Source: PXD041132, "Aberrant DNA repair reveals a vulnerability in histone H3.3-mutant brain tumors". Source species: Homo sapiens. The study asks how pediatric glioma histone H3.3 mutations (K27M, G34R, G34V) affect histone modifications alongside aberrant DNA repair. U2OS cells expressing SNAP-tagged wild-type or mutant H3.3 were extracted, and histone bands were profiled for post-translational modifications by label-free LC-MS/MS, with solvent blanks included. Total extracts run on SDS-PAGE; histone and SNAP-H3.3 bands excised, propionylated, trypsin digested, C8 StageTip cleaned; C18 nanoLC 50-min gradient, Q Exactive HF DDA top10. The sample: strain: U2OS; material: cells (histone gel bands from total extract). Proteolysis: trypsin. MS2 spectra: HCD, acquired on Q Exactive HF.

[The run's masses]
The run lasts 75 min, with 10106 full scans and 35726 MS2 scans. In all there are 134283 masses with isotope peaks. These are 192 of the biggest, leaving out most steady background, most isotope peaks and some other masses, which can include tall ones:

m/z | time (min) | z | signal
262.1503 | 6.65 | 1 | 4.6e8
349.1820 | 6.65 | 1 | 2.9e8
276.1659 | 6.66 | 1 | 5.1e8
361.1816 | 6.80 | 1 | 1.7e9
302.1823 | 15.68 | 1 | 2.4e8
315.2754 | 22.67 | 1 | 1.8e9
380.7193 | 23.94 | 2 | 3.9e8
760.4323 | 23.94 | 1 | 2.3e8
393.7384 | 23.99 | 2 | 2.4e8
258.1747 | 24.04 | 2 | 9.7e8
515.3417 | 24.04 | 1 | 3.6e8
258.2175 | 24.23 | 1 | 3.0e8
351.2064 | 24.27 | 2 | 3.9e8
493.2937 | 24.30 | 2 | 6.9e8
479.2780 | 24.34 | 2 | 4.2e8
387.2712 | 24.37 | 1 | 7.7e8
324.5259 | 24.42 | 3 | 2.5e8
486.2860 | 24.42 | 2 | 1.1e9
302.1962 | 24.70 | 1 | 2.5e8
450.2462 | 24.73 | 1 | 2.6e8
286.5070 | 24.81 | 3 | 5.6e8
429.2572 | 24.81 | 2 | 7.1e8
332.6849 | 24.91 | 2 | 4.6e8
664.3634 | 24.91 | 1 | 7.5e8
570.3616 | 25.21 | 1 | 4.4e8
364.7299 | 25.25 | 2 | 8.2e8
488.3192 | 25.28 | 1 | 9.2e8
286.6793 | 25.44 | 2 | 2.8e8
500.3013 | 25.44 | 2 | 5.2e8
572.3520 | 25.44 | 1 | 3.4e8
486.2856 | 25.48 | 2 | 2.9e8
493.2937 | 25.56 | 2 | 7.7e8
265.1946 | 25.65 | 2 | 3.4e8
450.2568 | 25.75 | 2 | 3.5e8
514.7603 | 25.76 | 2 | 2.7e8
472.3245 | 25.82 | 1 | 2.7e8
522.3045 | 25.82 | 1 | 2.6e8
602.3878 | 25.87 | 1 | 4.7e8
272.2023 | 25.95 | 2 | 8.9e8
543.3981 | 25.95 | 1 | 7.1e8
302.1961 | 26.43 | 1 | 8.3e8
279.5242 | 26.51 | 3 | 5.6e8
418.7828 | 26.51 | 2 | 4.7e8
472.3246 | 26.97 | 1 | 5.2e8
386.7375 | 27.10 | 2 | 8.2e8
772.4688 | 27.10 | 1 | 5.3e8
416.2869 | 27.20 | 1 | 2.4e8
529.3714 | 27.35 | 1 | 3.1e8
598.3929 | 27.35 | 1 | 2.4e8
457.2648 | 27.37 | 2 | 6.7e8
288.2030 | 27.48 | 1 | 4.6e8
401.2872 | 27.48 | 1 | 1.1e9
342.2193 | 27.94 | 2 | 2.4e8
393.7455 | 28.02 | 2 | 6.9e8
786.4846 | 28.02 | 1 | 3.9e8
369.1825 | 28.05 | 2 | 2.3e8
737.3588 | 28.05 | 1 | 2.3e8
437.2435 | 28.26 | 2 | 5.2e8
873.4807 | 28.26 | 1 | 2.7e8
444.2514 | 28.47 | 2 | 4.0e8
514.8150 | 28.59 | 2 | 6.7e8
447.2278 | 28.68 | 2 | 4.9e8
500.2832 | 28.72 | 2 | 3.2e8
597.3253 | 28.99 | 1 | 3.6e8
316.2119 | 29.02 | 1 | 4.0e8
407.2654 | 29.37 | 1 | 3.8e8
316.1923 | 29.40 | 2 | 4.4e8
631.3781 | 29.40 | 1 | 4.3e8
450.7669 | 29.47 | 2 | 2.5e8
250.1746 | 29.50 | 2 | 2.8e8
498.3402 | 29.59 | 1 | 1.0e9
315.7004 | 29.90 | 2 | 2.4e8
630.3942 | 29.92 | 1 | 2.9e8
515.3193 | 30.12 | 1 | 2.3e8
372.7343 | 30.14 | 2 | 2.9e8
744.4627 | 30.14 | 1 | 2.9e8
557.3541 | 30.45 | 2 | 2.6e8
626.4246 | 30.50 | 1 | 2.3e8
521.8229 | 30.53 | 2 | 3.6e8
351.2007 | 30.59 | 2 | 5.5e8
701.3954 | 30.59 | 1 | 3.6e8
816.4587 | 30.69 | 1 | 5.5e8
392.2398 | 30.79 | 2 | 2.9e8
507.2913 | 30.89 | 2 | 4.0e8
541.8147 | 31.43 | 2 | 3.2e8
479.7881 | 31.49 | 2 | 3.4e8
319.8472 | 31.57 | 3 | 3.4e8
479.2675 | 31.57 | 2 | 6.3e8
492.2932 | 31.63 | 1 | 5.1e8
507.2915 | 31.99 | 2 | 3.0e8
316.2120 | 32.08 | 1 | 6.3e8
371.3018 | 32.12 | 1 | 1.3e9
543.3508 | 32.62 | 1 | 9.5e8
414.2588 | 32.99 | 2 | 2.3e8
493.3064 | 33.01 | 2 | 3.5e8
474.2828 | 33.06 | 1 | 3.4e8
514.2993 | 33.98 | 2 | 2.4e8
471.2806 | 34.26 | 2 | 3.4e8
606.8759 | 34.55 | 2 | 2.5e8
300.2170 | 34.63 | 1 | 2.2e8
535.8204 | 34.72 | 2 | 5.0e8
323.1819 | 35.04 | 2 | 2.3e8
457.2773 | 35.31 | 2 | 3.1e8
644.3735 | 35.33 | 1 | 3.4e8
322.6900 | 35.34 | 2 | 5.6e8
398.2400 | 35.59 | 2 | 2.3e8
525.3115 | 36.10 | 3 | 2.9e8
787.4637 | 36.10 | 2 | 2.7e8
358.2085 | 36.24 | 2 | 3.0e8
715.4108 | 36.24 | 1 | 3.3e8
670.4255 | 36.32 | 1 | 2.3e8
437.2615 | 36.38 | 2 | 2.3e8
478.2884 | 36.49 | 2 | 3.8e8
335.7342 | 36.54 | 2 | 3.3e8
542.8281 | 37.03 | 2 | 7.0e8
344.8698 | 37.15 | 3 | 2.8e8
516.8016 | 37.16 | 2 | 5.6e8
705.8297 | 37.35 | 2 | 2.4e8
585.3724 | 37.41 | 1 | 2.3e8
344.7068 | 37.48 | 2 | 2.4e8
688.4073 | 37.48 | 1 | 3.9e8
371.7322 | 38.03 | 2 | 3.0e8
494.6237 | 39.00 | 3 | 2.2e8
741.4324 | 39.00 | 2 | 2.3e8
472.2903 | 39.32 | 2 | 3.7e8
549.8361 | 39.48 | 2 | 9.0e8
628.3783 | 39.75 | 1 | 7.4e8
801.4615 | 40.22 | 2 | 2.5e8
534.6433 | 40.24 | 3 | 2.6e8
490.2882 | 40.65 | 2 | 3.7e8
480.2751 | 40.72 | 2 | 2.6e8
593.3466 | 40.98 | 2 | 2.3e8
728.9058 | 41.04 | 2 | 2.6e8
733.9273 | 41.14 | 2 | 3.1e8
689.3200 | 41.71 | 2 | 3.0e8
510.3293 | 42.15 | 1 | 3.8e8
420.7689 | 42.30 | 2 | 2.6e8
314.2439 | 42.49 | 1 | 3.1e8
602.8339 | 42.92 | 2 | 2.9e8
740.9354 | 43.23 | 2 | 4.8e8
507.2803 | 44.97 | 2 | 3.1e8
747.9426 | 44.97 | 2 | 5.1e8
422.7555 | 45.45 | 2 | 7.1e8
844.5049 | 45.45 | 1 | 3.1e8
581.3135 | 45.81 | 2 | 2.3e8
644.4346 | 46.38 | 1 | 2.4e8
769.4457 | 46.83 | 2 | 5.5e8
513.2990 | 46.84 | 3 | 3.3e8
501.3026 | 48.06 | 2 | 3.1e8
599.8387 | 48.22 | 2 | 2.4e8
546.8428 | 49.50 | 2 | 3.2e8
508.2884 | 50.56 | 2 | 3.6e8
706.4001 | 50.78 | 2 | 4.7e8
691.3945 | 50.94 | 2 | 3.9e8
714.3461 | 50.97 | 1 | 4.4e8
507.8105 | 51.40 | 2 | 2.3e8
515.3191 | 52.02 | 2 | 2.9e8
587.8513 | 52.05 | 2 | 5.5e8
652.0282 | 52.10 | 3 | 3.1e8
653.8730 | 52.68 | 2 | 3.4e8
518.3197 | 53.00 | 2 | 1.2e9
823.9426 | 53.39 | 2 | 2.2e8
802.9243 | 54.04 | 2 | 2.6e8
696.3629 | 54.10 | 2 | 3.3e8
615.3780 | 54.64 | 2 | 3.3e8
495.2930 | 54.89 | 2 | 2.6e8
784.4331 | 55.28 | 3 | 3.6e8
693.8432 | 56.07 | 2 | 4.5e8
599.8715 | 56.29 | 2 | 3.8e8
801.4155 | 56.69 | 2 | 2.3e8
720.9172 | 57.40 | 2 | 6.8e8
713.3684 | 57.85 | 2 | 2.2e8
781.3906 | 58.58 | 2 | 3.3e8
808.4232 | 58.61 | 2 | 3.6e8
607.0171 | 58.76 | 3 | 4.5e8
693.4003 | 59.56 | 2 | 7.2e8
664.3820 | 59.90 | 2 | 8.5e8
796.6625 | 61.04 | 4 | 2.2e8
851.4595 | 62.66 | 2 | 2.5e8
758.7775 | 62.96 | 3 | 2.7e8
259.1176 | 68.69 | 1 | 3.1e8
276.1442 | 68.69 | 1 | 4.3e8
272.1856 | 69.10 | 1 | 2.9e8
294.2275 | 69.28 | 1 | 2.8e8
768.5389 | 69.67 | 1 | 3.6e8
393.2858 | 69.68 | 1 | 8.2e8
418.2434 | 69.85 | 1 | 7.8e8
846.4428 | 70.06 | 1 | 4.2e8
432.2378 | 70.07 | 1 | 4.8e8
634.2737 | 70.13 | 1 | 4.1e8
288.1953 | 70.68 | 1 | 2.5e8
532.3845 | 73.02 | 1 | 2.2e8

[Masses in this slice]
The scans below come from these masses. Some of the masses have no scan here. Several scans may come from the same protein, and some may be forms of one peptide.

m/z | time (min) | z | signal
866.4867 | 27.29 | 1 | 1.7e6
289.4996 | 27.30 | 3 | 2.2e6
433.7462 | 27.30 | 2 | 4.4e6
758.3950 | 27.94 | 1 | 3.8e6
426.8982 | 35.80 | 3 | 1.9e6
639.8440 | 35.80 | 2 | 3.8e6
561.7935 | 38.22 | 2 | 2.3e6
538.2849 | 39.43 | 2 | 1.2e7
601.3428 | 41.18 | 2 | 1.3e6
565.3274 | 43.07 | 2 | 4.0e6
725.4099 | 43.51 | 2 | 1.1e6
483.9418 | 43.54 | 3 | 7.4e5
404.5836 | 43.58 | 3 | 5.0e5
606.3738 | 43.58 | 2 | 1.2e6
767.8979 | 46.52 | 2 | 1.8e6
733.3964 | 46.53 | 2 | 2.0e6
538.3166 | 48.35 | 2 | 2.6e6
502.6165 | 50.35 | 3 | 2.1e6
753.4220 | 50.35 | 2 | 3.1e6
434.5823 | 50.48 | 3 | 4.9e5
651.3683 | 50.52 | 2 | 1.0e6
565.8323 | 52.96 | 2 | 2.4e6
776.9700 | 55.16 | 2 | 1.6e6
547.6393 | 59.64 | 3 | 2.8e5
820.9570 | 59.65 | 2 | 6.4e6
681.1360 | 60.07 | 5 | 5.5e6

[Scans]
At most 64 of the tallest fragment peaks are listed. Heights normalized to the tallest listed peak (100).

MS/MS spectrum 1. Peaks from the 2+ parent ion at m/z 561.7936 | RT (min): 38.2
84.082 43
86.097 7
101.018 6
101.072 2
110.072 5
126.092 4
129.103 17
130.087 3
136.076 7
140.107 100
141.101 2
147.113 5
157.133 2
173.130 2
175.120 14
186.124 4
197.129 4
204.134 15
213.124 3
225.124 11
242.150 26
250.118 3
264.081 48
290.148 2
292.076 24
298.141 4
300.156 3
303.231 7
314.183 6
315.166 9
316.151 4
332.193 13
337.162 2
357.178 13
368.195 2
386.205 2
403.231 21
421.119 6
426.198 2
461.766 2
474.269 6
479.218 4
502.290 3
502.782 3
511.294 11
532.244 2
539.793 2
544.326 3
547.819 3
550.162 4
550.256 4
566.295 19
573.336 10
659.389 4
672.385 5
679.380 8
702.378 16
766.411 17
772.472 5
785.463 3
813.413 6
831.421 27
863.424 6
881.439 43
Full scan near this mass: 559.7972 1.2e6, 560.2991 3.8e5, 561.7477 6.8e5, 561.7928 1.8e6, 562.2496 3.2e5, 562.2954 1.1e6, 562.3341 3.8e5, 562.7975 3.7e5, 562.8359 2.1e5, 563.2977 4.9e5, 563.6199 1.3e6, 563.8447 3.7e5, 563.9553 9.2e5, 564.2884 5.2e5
Best hit: GK(prop)DSLYAQGK
ID confidence: 0.90
Source protein: Large ribosomal subunit protein eL42 (RPL36A, P83881)
Identified fragments:
- imm. K-NH3, 84.082
- y8, 881.439
- b2, 242.150
- y4, 403.231
- y5, 566.295
- y1-H2O, 129.103
- y7, 766.411
- y2, 204.134
- y3, 332.193
- b3, 357.178
- b2-NH3, 225.124
- y3-NH3, 315.166
- y6, 679.380
- imm. Y, 136.076
- imm. L/I, 86.097
- y8-H2O, 863.424
- y3-H2O, 314.183
- y1, 147.113
- int(DSL), 316.151
- int(DSLY), 479.218
- int(DSL-H2O), 298.141
- y2-H2O, 186.124
- y1-NH3, 130.087
- y4-NH3, 386.205
- imm. Q, 101.072
- b4-H2O, 426.198

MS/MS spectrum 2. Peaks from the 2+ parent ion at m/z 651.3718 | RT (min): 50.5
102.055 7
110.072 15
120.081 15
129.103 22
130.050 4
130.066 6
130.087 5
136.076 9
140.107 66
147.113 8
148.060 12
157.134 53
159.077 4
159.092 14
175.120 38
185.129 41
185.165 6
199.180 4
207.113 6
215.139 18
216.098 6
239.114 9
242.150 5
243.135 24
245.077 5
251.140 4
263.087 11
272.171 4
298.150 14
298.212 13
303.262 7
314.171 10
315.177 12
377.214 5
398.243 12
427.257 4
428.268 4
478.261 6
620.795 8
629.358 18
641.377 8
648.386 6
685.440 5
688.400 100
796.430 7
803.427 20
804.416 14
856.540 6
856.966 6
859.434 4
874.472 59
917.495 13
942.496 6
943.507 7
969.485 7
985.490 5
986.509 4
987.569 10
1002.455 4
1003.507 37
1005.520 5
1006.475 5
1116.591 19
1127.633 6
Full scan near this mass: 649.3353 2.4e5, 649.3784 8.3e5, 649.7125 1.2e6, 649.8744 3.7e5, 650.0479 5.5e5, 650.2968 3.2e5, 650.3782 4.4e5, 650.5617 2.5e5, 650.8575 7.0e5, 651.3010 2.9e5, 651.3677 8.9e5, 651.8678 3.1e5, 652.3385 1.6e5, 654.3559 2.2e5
Best hit: TGRLPEAAFLAR
ID confidence: 0.99
Source protein: Coatomer subunit beta' (COPB2, P35606)
Identified fragments:
- y8, 874.472
- y1, 175.120
- imm. F, 120.081
- b3-NH3, 298.150
- b3, 315.177
- y9, 987.569
- b9, 943.507
- imm. E, 102.055
- b8, 796.430
- y6, 648.386
- b11, 1127.633
- b4, 428.268
- b2, 159.077

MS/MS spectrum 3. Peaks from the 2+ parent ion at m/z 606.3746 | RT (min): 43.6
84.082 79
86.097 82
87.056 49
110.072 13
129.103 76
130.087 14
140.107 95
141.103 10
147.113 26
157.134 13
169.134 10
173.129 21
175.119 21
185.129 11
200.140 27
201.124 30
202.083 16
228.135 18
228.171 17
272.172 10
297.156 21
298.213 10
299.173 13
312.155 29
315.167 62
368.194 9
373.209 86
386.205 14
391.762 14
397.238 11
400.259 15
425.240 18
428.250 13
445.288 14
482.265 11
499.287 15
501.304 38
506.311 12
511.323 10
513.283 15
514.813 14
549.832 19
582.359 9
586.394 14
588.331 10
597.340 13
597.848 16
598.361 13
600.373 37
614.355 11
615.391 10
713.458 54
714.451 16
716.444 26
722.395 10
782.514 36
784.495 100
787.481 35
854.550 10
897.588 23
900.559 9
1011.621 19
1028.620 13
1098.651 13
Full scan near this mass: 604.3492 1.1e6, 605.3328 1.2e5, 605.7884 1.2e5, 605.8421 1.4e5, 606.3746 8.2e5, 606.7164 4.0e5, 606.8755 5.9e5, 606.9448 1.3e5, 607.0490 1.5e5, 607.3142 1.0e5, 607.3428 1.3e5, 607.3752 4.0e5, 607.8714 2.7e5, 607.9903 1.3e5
Best hit: LSNLALVKPEK
ID confidence: 0.99
Source protein: Programmed cell death protein 5 (PDCD5, O14737)
Identified fragments:
- y7, 784.495
- y3, 373.209
- imm. L/I, 86.097
- imm. K-NH3, 84.082
- y1-H2O, 129.103
- b3, 315.167
- y6, 713.458
- imm. N, 87.056
- y4, 501.304
- y5, 600.373
- b2, 201.124
- int(NL-CO), 200.140
- y1, 147.113
- b3-H2O, 297.156
- a2, 173.129
- y10 2+, 549.832
- y9, 1011.621
- int(NL), 228.135
- int(VK), 228.171
- int(SN), 202.083
- b5, 499.287
- a4, 400.259
- y1-NH3, 130.087
- int(SNLA), 386.205
- y10, 1098.651
- b4, 428.250
- int(NLA), 299.173
- int(LA-CO), 157.134
- y9 2+, 506.311
- int(LA), 185.129
- b5-NH3, 482.265
- int(LAL), 298.213
- y5-H2O, 582.359

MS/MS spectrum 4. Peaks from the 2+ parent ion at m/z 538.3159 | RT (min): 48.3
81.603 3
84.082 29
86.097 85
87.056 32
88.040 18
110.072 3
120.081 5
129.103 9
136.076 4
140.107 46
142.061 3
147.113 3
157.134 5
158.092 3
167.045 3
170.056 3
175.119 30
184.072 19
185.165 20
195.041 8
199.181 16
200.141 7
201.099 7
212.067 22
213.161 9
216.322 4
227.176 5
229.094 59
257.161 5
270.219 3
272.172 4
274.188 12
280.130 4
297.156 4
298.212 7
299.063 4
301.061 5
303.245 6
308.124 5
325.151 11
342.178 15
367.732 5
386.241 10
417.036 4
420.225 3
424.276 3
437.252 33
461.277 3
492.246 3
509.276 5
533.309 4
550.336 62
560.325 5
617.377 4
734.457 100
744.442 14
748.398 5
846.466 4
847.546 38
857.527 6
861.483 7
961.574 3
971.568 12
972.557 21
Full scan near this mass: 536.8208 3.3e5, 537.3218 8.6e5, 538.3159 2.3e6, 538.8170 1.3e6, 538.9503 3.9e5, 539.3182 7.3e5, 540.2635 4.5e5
Best hit: NNIK(prop)LYVR
ID confidence: 0.90
Source protein: Heat shock protein HSP 90-beta (HSP90AB1, P08238) (or a close relative)
Identified fragments:
- y5, 734.457
- imm. L/I, 86.097
- y4, 550.336
- b2, 229.094
- y6, 847.546
- y3, 437.252
- a1, 87.056
- y1, 175.119
- b2-NH3, 212.067
- b3, 342.178
- y2, 274.188
- b3-NH3, 325.151
- a2, 201.099
- int(IK(prop)), 298.212
- b4-NH3, 509.276
- y5 2+, 367.732
- y2-NH3, 257.161
- imm. Y, 136.076
- y4-NH3, 533.309
- y3-NH3, 420.225
- y1-NH3, 158.092
- int(IK(prop)-CO), 270.219
- y6 2+, 424.276
- int(K(prop)LY), 461.277

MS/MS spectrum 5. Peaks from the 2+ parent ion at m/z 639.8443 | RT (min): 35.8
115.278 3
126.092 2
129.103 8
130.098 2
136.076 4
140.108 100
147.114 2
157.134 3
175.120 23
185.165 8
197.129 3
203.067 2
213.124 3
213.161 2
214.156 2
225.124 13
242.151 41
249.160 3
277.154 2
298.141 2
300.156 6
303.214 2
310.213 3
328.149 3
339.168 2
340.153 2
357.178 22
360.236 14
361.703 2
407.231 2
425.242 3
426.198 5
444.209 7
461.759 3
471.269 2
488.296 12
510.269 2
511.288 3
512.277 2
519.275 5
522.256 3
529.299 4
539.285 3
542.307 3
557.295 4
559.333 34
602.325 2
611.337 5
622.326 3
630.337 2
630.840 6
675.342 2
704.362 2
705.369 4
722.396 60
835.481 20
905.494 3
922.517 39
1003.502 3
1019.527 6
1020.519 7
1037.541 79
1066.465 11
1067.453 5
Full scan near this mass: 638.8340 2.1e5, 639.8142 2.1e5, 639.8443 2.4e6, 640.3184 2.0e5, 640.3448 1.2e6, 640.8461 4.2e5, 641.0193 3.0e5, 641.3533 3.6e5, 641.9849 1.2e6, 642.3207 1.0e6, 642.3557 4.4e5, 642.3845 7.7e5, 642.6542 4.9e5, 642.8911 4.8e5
Relative to scan 1, this peptide measures about 156.10 Da heavier. Shared peaks include that scan's b2 and b3. Shifted by that mass: that scan's y1 to 303.214 (y2 here), y2 to 360.236 (y3 here), y3 to 488.296 (y4 here), y4 to 559.333 (y5 here), y5 to 722.396 (y6 here).
Best hit: GK(prop)DSLYAQGKR
ID confidence: 0.90
Source protein: Large ribosomal subunit protein eL42 (RPL36A, P83881)
Identified fragments:
- y9, 1037.541
- y6, 722.396
- b2, 242.151
- y8, 922.517
- y5, 559.333
- y1, 175.120
- b3, 357.178
- y7, 835.481
- y3, 360.236
- b2-NH3, 225.124
- y4, 488.296
- b4, 444.209
- y9-NH3, 1020.519
- y9-H2O, 1019.527
- p-H2O 2+, 630.840
- int(K(prop)D), 300.156
- y9 2+, 519.275
- b4-H2O, 426.198
- y10 2+, 611.337
- imm. Y, 136.076
- a5, 529.299
- y6-NH3, 705.369
- b5, 557.295
- y8 2+, 461.759
- y5-NH3, 542.307
- int(LY-CO), 249.160
- y8-NH3, 905.494
- b5-H2O, 539.285
- y4-NH3, 471.269
- y2, 303.214
- b3-H2O, 339.168
- int(LY), 277.154
- y6 2+, 361.703
- a2, 214.156
- y9-H2O 2+, 510.269
- b3-NH3, 340.153
- y10-H2O 2+, 602.325
- int(DS), 203.067

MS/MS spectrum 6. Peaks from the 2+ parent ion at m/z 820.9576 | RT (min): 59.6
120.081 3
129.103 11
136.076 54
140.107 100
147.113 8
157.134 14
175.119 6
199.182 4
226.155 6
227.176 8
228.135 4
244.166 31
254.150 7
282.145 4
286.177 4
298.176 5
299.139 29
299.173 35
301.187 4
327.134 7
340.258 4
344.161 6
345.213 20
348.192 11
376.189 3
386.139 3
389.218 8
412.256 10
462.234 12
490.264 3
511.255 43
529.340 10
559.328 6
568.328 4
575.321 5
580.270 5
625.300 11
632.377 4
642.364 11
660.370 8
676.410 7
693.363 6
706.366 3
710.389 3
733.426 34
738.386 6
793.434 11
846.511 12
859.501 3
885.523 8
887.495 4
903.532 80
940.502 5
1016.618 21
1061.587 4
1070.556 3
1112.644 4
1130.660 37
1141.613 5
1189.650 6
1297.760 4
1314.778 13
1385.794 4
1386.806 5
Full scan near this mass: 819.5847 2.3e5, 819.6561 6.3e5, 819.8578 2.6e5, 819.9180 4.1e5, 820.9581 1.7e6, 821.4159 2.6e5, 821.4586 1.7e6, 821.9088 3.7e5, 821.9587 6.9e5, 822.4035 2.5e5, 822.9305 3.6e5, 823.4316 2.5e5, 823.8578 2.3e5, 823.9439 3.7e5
Best hit: YYK(prop)NIGLGFK(prop)TPK
ID confidence: 0.90
Source protein: Small ribosomal subunit protein uS17 (RPS11, P62280)
Identified fragments:
- y8, 903.532
- imm. Y, 136.076
- b3, 511.255
- y10, 1130.660
- int(K(prop)N), 299.173
- y6, 733.426
- y2, 244.166
- a2, 299.139
- y9, 1016.618
- y3, 345.213
- y11, 1314.778
- y7, 846.511
- int(YK(prop)N), 462.234
- y1-H2O, 129.103
- int(YK(prop)), 348.192
- b4, 625.300
- y4, 529.340
- int(K(prop)NI), 412.256
- y1, 147.113
- y8-H2O, 885.523
- int(GFK(prop)), 389.218
- y5, 676.410
- b2, 327.134
- b5, 738.386
- y2-H2O, 226.155
- int(YK(prop)NI), 575.321
- y10-H2O, 1112.644
- int(NI), 228.135
- int(K(prop)T), 286.177
- y11-NH3, 1297.760
- int(GFK(prop)T), 490.264
- imm. F, 120.081
- a5, 710.389

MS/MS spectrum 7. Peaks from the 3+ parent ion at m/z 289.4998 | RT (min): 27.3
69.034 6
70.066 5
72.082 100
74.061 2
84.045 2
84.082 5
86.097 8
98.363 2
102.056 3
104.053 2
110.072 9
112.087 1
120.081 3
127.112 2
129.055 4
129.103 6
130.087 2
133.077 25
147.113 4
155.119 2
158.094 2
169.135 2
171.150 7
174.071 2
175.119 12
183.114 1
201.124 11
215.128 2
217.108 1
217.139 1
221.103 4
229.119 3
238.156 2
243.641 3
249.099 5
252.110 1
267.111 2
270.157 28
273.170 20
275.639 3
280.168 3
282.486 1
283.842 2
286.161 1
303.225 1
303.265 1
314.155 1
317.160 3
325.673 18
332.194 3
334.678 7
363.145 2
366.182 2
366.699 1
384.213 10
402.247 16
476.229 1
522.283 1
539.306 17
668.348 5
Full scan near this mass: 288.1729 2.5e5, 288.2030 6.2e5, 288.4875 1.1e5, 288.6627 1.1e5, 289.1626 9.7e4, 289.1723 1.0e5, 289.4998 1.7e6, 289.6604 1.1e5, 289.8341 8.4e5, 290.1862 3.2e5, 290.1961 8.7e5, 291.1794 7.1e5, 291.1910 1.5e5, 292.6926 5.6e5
Best hit: VVEHNIR
ID confidence: 0.99
Source protein: 26S proteasome non-ATPase regulatory subunit 12 (PSMD12, O00232)
Identified fragments:
- imm. V, 72.082
- y4 2+, 270.157
- y5-H2O 2+, 325.673
- y4, 539.306
- y3, 402.247
- y1, 175.119
- int(VE-CO), 201.124
- y6 2+, 384.213
- imm. H, 110.072
- imm. L/I, 86.097
- a2, 171.150
- y5 2+, 334.678
- int(EH-H2O), 249.099
- y5, 668.348
- int(VE), 229.119
- imm. E, 102.056
- imm. E-H2O, 84.045
- int(EH), 267.111
- y1-NH3, 158.094
- int(HN), 252.110
- y4-NH3, 522.283
- imm. R-NH3, 112.087

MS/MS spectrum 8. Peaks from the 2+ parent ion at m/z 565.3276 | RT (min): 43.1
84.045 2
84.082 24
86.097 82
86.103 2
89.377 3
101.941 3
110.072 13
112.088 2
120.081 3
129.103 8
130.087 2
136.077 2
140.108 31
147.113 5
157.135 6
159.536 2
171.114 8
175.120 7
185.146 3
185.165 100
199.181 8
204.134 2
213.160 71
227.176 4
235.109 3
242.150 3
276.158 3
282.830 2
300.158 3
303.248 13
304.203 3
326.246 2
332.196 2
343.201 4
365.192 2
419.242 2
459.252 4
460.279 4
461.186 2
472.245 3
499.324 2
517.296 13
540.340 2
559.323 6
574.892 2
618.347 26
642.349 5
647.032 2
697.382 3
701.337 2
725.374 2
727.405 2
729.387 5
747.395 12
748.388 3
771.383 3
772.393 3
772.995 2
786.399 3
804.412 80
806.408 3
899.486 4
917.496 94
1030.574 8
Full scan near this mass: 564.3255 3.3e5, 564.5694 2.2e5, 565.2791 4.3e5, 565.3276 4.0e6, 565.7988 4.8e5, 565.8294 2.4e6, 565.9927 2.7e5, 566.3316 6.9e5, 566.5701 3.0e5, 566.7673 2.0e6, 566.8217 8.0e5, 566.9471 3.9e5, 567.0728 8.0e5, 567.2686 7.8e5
Best hit: VLLGETGK(prop)EK
ID confidence: 0.90
Source protein: Small ribosomal subunit protein uS17 (RPS11, P62280)
Identified fragments:
- a2, 185.165
- y8, 917.496
- imm. L/I, 86.097
- y7, 804.412
- b2, 213.160
- y5, 618.347
- imm. K-NH3, 84.082
- y4, 517.296
- y6, 747.395
- int(LL-CO), 199.181
- y9, 1030.574
- y1-H2O, 129.103
- int(LG), 171.114
- y1, 147.113
- y6-H2O, 729.387
- int(TGK(prop)), 343.201
- y3, 460.279
- y8-H2O, 899.486
- int(LL), 227.176
- y8 2+, 459.252
- y7-H2O, 786.399
- y2, 276.158
- int(LGE), 300.158
- int(ETGK(prop)), 472.245
- int(GK(prop)), 242.150
- y1-NH3, 130.087
- b3, 326.246
- y6-H2O 2+, 365.192
- imm. E-H2O, 84.045
- b8-NH3 2+, 419.242

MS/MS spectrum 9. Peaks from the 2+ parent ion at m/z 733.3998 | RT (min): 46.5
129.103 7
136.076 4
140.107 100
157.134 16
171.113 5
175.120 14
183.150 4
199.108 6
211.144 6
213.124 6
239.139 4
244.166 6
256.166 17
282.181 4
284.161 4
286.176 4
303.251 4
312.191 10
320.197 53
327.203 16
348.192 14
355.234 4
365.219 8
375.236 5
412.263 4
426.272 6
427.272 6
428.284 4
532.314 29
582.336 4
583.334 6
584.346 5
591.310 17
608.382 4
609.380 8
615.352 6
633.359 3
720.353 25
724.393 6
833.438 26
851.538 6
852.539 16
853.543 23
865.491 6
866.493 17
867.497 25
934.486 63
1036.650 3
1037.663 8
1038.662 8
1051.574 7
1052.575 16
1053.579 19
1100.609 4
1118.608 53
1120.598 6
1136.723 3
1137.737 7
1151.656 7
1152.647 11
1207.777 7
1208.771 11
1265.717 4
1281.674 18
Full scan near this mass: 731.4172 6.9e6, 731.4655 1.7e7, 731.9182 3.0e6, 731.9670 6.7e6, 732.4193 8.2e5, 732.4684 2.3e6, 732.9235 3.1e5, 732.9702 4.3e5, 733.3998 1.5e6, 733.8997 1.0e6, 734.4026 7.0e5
Best hit: K(prop)YK(prop)TIESETVR
ID confidence: 0.90
Source protein: Mitochondrial import inner membrane translocase subunit TIM44 (TIMM44, O43615)
Identified fragments:
- y8, 934.486
- a2, 320.197
- y9, 1118.608
- b3, 532.314
- y7, 833.438
- y6, 720.353
- y10, 1281.674
- y5, 591.310
- a1, 157.134
- b2, 348.192
- y1, 175.120
- p-H2O 2+, 724.393
- b4-H2O, 615.352
- y3, 375.236
- imm. Y, 136.076
- int(K(prop)T), 286.176
- b4, 633.359

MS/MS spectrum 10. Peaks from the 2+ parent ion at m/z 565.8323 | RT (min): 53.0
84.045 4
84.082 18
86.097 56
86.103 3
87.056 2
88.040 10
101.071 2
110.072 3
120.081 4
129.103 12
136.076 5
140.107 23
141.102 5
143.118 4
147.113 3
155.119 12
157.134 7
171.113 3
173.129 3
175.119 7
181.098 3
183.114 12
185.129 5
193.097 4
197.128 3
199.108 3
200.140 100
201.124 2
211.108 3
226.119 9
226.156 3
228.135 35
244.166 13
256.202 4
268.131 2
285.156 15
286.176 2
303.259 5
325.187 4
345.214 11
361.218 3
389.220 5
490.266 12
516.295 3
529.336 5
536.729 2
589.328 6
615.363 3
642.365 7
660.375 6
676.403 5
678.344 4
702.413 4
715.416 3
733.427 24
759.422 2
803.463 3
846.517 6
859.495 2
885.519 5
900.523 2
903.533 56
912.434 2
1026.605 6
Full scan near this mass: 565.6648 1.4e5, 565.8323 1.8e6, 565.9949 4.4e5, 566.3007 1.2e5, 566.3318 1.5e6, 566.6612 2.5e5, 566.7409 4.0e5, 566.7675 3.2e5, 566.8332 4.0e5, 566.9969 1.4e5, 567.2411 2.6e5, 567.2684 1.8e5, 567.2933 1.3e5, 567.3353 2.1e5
Relative to scan 6, the neutral mass is about 510.25 Da lighter. The peaks in common include that scan's y1, y2, y3, y4, y5, y6, y7 and y8. Shifted by that mass: that scan's b5 to 228.135 (b2 here).
Best hit: NIGLGFK(prop)TPK
ID confidence: 0.90
Source protein: Small ribosomal subunit protein uS17 (RPS11, P62280)
Identified fragments:
- a2, 200.140
- imm. L/I, 86.097
- y8, 903.533
- b2, 228.135
- y6, 733.427
- imm. K-NH3, 84.082
- b3, 285.156
- y2, 244.166
- int(GFK(prop)T), 490.266
- y1-H2O, 129.103
- y3, 345.214
- y7, 846.517
- int(GFK(prop)), 389.220
- y8-H2O, 885.519
- y4, 529.336
- y5, 676.403
- imm. F, 120.081
- int(IG-CO), 143.118
- y1, 147.113
- y6-H2O, 715.416
- y2-H2O, 226.156
- b2-NH3, 211.108
- int(TP), 199.108
- int(TP-H2O), 181.098
- int(IG), 171.113
- int(K(prop)T), 286.176
- a1, 87.056
- b3-NH3, 268.131

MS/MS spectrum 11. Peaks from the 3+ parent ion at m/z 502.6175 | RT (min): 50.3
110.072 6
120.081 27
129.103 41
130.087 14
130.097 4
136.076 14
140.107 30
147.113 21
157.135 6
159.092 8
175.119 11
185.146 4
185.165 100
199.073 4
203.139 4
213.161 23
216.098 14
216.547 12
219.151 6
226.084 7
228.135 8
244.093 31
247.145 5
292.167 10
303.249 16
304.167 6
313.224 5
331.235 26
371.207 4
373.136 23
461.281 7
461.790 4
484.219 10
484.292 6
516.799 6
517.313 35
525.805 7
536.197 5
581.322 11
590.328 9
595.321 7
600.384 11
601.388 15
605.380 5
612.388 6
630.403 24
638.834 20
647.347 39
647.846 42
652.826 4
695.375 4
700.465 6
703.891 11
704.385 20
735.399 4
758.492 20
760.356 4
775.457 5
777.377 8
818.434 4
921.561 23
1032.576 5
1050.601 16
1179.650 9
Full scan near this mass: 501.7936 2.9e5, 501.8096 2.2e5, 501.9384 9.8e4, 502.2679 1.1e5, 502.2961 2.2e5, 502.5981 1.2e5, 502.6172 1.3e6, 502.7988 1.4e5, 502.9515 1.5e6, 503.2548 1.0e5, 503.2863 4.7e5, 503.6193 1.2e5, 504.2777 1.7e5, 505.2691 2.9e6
Best hit: VINEEYKIWK(prop)K
ID confidence: 0.90
Source protein: Histone-binding protein RBBP7 (RBBP7, Q16576) (or a close relative)
Identified fragments:
- a2, 185.165
- y9 2+ 13C, 647.846
- y1-H2O, 129.103
- y9 2+, 647.347
- y3, 517.313
- int(NE), 244.093
- y2, 331.235
- y4, 630.403
- b2, 213.161
- y6, 921.561
- int(NEE), 373.136
- y1, 147.113
- y5, 758.492
- y9-NH3 2+, 638.834
- y7, 1050.601
- imm. Y, 136.076
- int(NE-CO), 216.098
- y1-NH3, 130.087
- y8-H2O 2+, 581.322
- y10 2+, 703.891
- int(YK), 292.167
- y8 2+, 590.328
- y8, 1179.650
- imm. W, 159.092
- int(IN), 228.135
- y6 2+, 461.281
- int(NE-H2O), 226.084
- y7 2+, 525.805
- y7-H2O 2+, 516.799
- int(IWK(prop)), 484.292
- y4-H2O, 612.388
- int(NEEY), 536.197
- y2-H2O, 313.224
- int(WK(prop)), 371.207
- y10-NH3 2+, 695.375

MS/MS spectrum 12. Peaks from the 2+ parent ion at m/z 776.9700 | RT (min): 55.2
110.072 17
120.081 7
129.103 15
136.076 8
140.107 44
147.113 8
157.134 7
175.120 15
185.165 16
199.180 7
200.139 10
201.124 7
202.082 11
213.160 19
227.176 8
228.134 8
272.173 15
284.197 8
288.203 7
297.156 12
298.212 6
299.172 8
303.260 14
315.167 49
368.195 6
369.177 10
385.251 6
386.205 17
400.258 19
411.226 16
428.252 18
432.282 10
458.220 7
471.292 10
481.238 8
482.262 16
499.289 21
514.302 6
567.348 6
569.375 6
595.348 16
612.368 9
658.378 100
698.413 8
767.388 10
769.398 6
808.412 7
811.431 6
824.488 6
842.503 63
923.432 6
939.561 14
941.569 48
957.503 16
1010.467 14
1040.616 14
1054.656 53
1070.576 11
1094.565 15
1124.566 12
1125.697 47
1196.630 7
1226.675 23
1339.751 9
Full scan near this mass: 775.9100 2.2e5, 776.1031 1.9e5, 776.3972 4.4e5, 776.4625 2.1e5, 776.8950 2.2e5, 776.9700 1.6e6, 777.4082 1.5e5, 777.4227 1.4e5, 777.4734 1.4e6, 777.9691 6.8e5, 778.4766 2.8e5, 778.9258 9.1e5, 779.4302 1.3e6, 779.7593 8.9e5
Compared with scan 3, this peptide measures about 341.19 Da heavier. The peaks in common include scan 3's b2, b3, b4, b5 and y1. Moved by the same mass: that scan's y4 to 842.503 (y6 here), y5 to 941.569 (y7 here), y6 to 1054.656 (y8 here), y7 to 1125.697 (y9 here).
Best hit: LSNLALVK(prop)PEK(prop)TK
ID confidence: 0.85
Source protein: Programmed cell death protein 5 (PDCD5, O14737)
Identified fragments:
- y5, 658.378
- y6, 842.503
- y8, 1054.656
- b3, 315.167
- y7, 941.569
- y9, 1125.697
- b5, 499.289
- int(LV), 213.160
- a4, 400.258
- b4, 428.252
- int(SNLA), 386.205
- int(LV-CO), 185.165
- b5-NH3, 482.262
- b6-NH3, 595.348
- b4-NH3, 411.226
- y1-H2O, 129.103
- b3-H2O, 297.156
- int(SN), 202.082
- y3, 432.282
- int(NL-CO), 200.139
- y7 2+, 471.292
- b6, 612.368
- y1, 147.113
- int(NL), 228.134
- int(VK(prop)), 284.197
- int(NLA), 299.172
- b2, 201.124
- y6-H2O, 824.488
- int(LAL), 298.212

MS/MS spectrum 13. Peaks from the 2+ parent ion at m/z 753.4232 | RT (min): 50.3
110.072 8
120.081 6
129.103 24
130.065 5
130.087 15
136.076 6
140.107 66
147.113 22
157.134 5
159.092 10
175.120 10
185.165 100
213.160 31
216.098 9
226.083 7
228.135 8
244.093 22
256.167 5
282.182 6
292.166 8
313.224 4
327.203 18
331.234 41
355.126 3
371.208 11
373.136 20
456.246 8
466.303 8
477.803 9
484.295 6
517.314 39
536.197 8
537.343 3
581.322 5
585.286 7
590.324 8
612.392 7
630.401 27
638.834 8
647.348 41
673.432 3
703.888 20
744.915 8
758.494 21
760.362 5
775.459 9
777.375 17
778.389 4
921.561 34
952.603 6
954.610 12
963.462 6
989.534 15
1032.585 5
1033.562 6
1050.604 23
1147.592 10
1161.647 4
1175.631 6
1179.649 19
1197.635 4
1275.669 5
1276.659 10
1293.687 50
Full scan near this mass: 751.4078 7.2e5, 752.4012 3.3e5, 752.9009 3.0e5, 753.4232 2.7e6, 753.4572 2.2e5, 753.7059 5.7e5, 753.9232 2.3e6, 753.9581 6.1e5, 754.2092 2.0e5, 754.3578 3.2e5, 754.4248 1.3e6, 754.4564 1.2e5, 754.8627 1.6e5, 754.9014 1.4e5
The same neutral mass as scan 11, in a different charge state and at about the same time. The peaks in common include that scan's y4, y5, y6, y7, y8, y8 2+, y9 2+ and y10 2+.
Best hit: VINEEYKIWK(prop)K
ID confidence: 0.90
Source protein: Histone-binding protein RBBP7 (RBBP7, Q16576) (or a close relative)
Identified fragments:
- a2, 185.165
- y9, 1293.687
- y9 2+, 647.348
- y2, 331.234
- y3, 517.314
- y6, 921.561
- b2, 213.160
- y4, 630.401
- y1-H2O, 129.103
- y7, 1050.604
- int(NE), 244.093
- y1, 147.113
- y5, 758.494
- y10 2+, 703.888
- int(NEE), 373.136
- y8, 1179.649
- b3, 327.203
- y1-NH3, 130.087
- b8, 989.534
- int(WK(prop)), 371.208
- imm. W, 159.092
- y9-NH3, 1276.659
- int(NE-CO), 216.098
- int(IN), 228.135
- int(NEEY), 536.197
- y9-NH3 2+, 638.834
- b4, 456.246
- p-NH3 2+, 744.915
- int(YK), 292.166
- y8 2+, 590.324
- b5, 585.286
- y4-H2O, 612.392
- int(NE-H2O), 226.083
- int(IWK(prop)), 484.295
- imm. Y, 136.076
- y7-H2O, 1032.585
- y8-H2O 2+, 581.322
- y9-H2O, 1275.669
- y2-H2O, 313.224
- int(NEE-H2O), 355.126

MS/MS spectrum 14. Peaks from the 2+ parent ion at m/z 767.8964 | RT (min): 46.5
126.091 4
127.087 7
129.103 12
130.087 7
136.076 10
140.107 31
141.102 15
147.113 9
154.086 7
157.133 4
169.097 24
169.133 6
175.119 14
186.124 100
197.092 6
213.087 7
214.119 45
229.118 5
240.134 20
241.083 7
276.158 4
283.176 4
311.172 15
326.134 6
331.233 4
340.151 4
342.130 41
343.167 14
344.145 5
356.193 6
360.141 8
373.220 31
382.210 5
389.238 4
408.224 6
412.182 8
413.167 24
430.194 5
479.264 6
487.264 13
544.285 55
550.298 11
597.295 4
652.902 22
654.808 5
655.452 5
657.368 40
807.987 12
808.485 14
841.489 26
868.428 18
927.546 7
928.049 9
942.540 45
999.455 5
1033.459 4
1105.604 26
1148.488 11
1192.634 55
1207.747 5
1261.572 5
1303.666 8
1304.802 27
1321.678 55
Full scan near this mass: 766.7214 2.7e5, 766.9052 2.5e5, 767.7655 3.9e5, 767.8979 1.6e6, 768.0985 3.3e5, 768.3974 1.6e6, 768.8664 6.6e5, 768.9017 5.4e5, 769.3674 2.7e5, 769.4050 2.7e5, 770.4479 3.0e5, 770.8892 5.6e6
Best hit: NVESYTK(prop)LGNPTR
ID confidence: 0.90
Source protein: Dolichyl-diphosphooligosaccharide--protein glycosyltransferase subunit 1 (RPN1, P04843)
Identified fragments:
- a2, 186.124
- y10, 1192.634
- y11, 1321.678
- y5, 544.285
- y8, 942.540
- b2, 214.119
- y6, 657.368
- y3, 373.220
- y9, 1105.604
- y7, 841.489
- b4-NH3, 413.167
- y1, 175.119
- y4, 487.264
- imm. Y, 136.076
- y11-H2O, 1303.666
- b4-H2O, 412.182
- b3-NH3, 326.134
- b2-NH3, 197.092
- y3-NH3, 356.193
- int(LGNP), 382.210
- int(VE), 229.118
- b4, 430.194

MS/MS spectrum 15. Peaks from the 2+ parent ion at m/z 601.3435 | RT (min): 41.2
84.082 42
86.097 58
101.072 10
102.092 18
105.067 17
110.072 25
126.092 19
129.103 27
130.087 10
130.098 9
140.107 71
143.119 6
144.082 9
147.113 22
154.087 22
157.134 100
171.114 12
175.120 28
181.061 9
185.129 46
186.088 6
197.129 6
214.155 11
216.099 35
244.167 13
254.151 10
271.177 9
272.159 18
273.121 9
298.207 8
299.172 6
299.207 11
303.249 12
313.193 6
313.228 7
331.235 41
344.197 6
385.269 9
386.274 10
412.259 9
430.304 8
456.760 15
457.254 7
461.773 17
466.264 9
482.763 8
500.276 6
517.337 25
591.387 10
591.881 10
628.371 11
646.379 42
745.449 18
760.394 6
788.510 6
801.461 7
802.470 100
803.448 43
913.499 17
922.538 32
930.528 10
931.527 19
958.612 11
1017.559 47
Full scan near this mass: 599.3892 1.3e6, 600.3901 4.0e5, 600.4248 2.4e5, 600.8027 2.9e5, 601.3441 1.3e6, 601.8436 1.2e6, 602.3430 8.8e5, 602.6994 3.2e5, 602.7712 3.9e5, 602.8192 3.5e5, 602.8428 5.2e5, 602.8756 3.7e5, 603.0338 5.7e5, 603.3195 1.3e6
Best hit: ALSQGVESVK(prop)K
ID confidence: 0.90
Source protein: Mitochondrial import inner membrane translocase subunit TIM44 (TIMM44, O43615)
Identified fragments:
- y7, 802.470
- a2, 157.134
- imm. L/I, 86.097
- y9, 1017.559
- b2, 185.129
- imm. K-NH3, 84.082
- y5, 646.379
- y2, 331.235
- int(SQ), 216.099
- y1-H2O, 129.103
- y4, 517.337
- y1, 147.113
- b3, 272.159
- y6, 745.449
- y8-NH3, 913.499
- y8-H2O 2+, 456.760
- a3, 244.167
- y5-H2O, 628.371
- b3-H2O, 254.151
- y8, 930.528
- imm. Q, 101.072
- y1-NH3, 130.087
- int(SQG), 273.121
- y3, 430.304
- y8-NH3 2+, 457.254
- int(QG), 186.088
- y9-H2O 2+, 500.276

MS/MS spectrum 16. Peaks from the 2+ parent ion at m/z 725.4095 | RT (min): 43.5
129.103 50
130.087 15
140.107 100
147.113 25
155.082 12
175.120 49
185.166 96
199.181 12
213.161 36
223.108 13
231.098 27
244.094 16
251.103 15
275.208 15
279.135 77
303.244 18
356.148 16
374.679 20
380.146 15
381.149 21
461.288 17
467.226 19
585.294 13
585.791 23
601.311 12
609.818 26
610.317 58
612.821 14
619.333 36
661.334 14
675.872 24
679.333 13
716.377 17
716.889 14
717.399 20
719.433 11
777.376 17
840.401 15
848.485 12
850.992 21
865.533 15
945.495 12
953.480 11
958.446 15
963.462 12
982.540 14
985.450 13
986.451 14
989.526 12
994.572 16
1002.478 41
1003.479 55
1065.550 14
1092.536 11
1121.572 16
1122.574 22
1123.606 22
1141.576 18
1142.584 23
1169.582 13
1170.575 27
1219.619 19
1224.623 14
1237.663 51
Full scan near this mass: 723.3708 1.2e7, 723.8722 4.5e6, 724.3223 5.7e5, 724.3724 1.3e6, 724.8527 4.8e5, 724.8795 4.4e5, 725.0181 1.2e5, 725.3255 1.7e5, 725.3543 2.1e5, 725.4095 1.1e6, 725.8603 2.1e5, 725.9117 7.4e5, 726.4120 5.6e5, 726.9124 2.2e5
Compared with scan 11, this peptide measures about 56.03 Da lighter. The peaks in common include scan 11's b2 and y1. Shifted by that mass: scan 11's y2 to 275.208, y3 to 461.288, y6 to 865.533, y7 to 994.572, y8 to 1123.606.
Best hit: VINEEYKIWKK
ID confidence: 0.99
Source protein: Histone-binding protein RBBP7 (RBBP7, Q16576) (or a close relative)
Identified fragments:
- a2, 185.166
- y9, 1237.663
- y1-H2O, 129.103
- b2, 213.161
- y9 2+, 619.333
- y1, 147.113
- y10 2+, 675.872
- y8, 1123.606
- y3, 461.288
- y7, 994.572
- y6, 865.533
- y1-NH3, 130.087
- y2, 275.208
- p-NH3 2+, 716.889
- b5, 585.294
- b8, 989.526

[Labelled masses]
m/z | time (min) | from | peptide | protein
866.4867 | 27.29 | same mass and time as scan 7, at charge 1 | VVEHNIR | PSMD12
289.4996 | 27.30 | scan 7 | VVEHNIR | PSMD12
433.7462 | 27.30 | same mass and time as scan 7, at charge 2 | VVEHNIR | PSMD12
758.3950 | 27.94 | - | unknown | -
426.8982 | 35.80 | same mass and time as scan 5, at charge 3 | GK(prop)DSLYAQGKR | RPL36A
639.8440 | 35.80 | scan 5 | GK(prop)DSLYAQGKR | RPL36A
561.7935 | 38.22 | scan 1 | GK(prop)DSLYAQGK | RPL36A
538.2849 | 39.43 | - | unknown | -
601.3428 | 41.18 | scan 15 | ALSQGVESVK(prop)K | TIMM44
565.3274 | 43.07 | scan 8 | VLLGETGK(prop)EK | RPS11
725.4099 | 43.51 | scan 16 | VINEEYKIWKK | RBBP7 (or a close relative)
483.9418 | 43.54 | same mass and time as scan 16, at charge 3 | VINEEYKIWKK | RBBP7 (or a close relative)
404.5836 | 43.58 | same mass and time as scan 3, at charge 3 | LSNLALVKPEK | PDCD5
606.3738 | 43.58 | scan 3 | LSNLALVKPEK | PDCD5
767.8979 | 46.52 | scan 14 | NVESYTK(prop)LGNPTR | RPN1
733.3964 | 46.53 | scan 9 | K(prop)YK(prop)TIESETVR | TIMM44
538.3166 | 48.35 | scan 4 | NNIK(prop)LYVR | HSP90AB1 (or a close relative)
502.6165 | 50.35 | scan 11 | VINEEYKIWK(prop)K | RBBP7 (or a close relative)
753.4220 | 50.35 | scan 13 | VINEEYKIWK(prop)K | RBBP7 (or a close relative)
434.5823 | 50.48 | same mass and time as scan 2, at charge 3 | TGRLPEAAFLAR | COPB2
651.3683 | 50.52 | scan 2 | TGRLPEAAFLAR | COPB2
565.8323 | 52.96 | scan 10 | NIGLGFK(prop)TPK | RPS11
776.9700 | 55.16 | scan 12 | LSNLALVK(prop)PEK(prop)TK | PDCD5
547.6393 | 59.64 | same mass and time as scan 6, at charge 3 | YYK(prop)NIGLGFK(prop)TPK | RPS11
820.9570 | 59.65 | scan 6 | YYK(prop)NIGLGFK(prop)TPK | RPS11
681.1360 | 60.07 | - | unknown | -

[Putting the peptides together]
- Scans 1 and 5: 2 peptides of Large ribosomal subunit protein eL42 (RPL36A, P83881). These scans cover residues 29-39 of its 106 residues.
- Scans 3 and 12: 2 peptides of Programmed cell death protein 5 (PDCD5, O14737). These scans cover residues 56-68 of its 125 residues.
- Scans 6, 8 and 10: 3 peptides of Small ribosomal subunit protein uS17 (RPS11, P62280). These scans cover residues 23-32 and 36-48 of its 158 residues.
- Scans 9 and 15: 2 peptides of Mitochondrial import inner membrane translocase subunit TIM44 (TIMM44, O43615). These scans cover residues 103-113 and 178-188 of its 452 residues.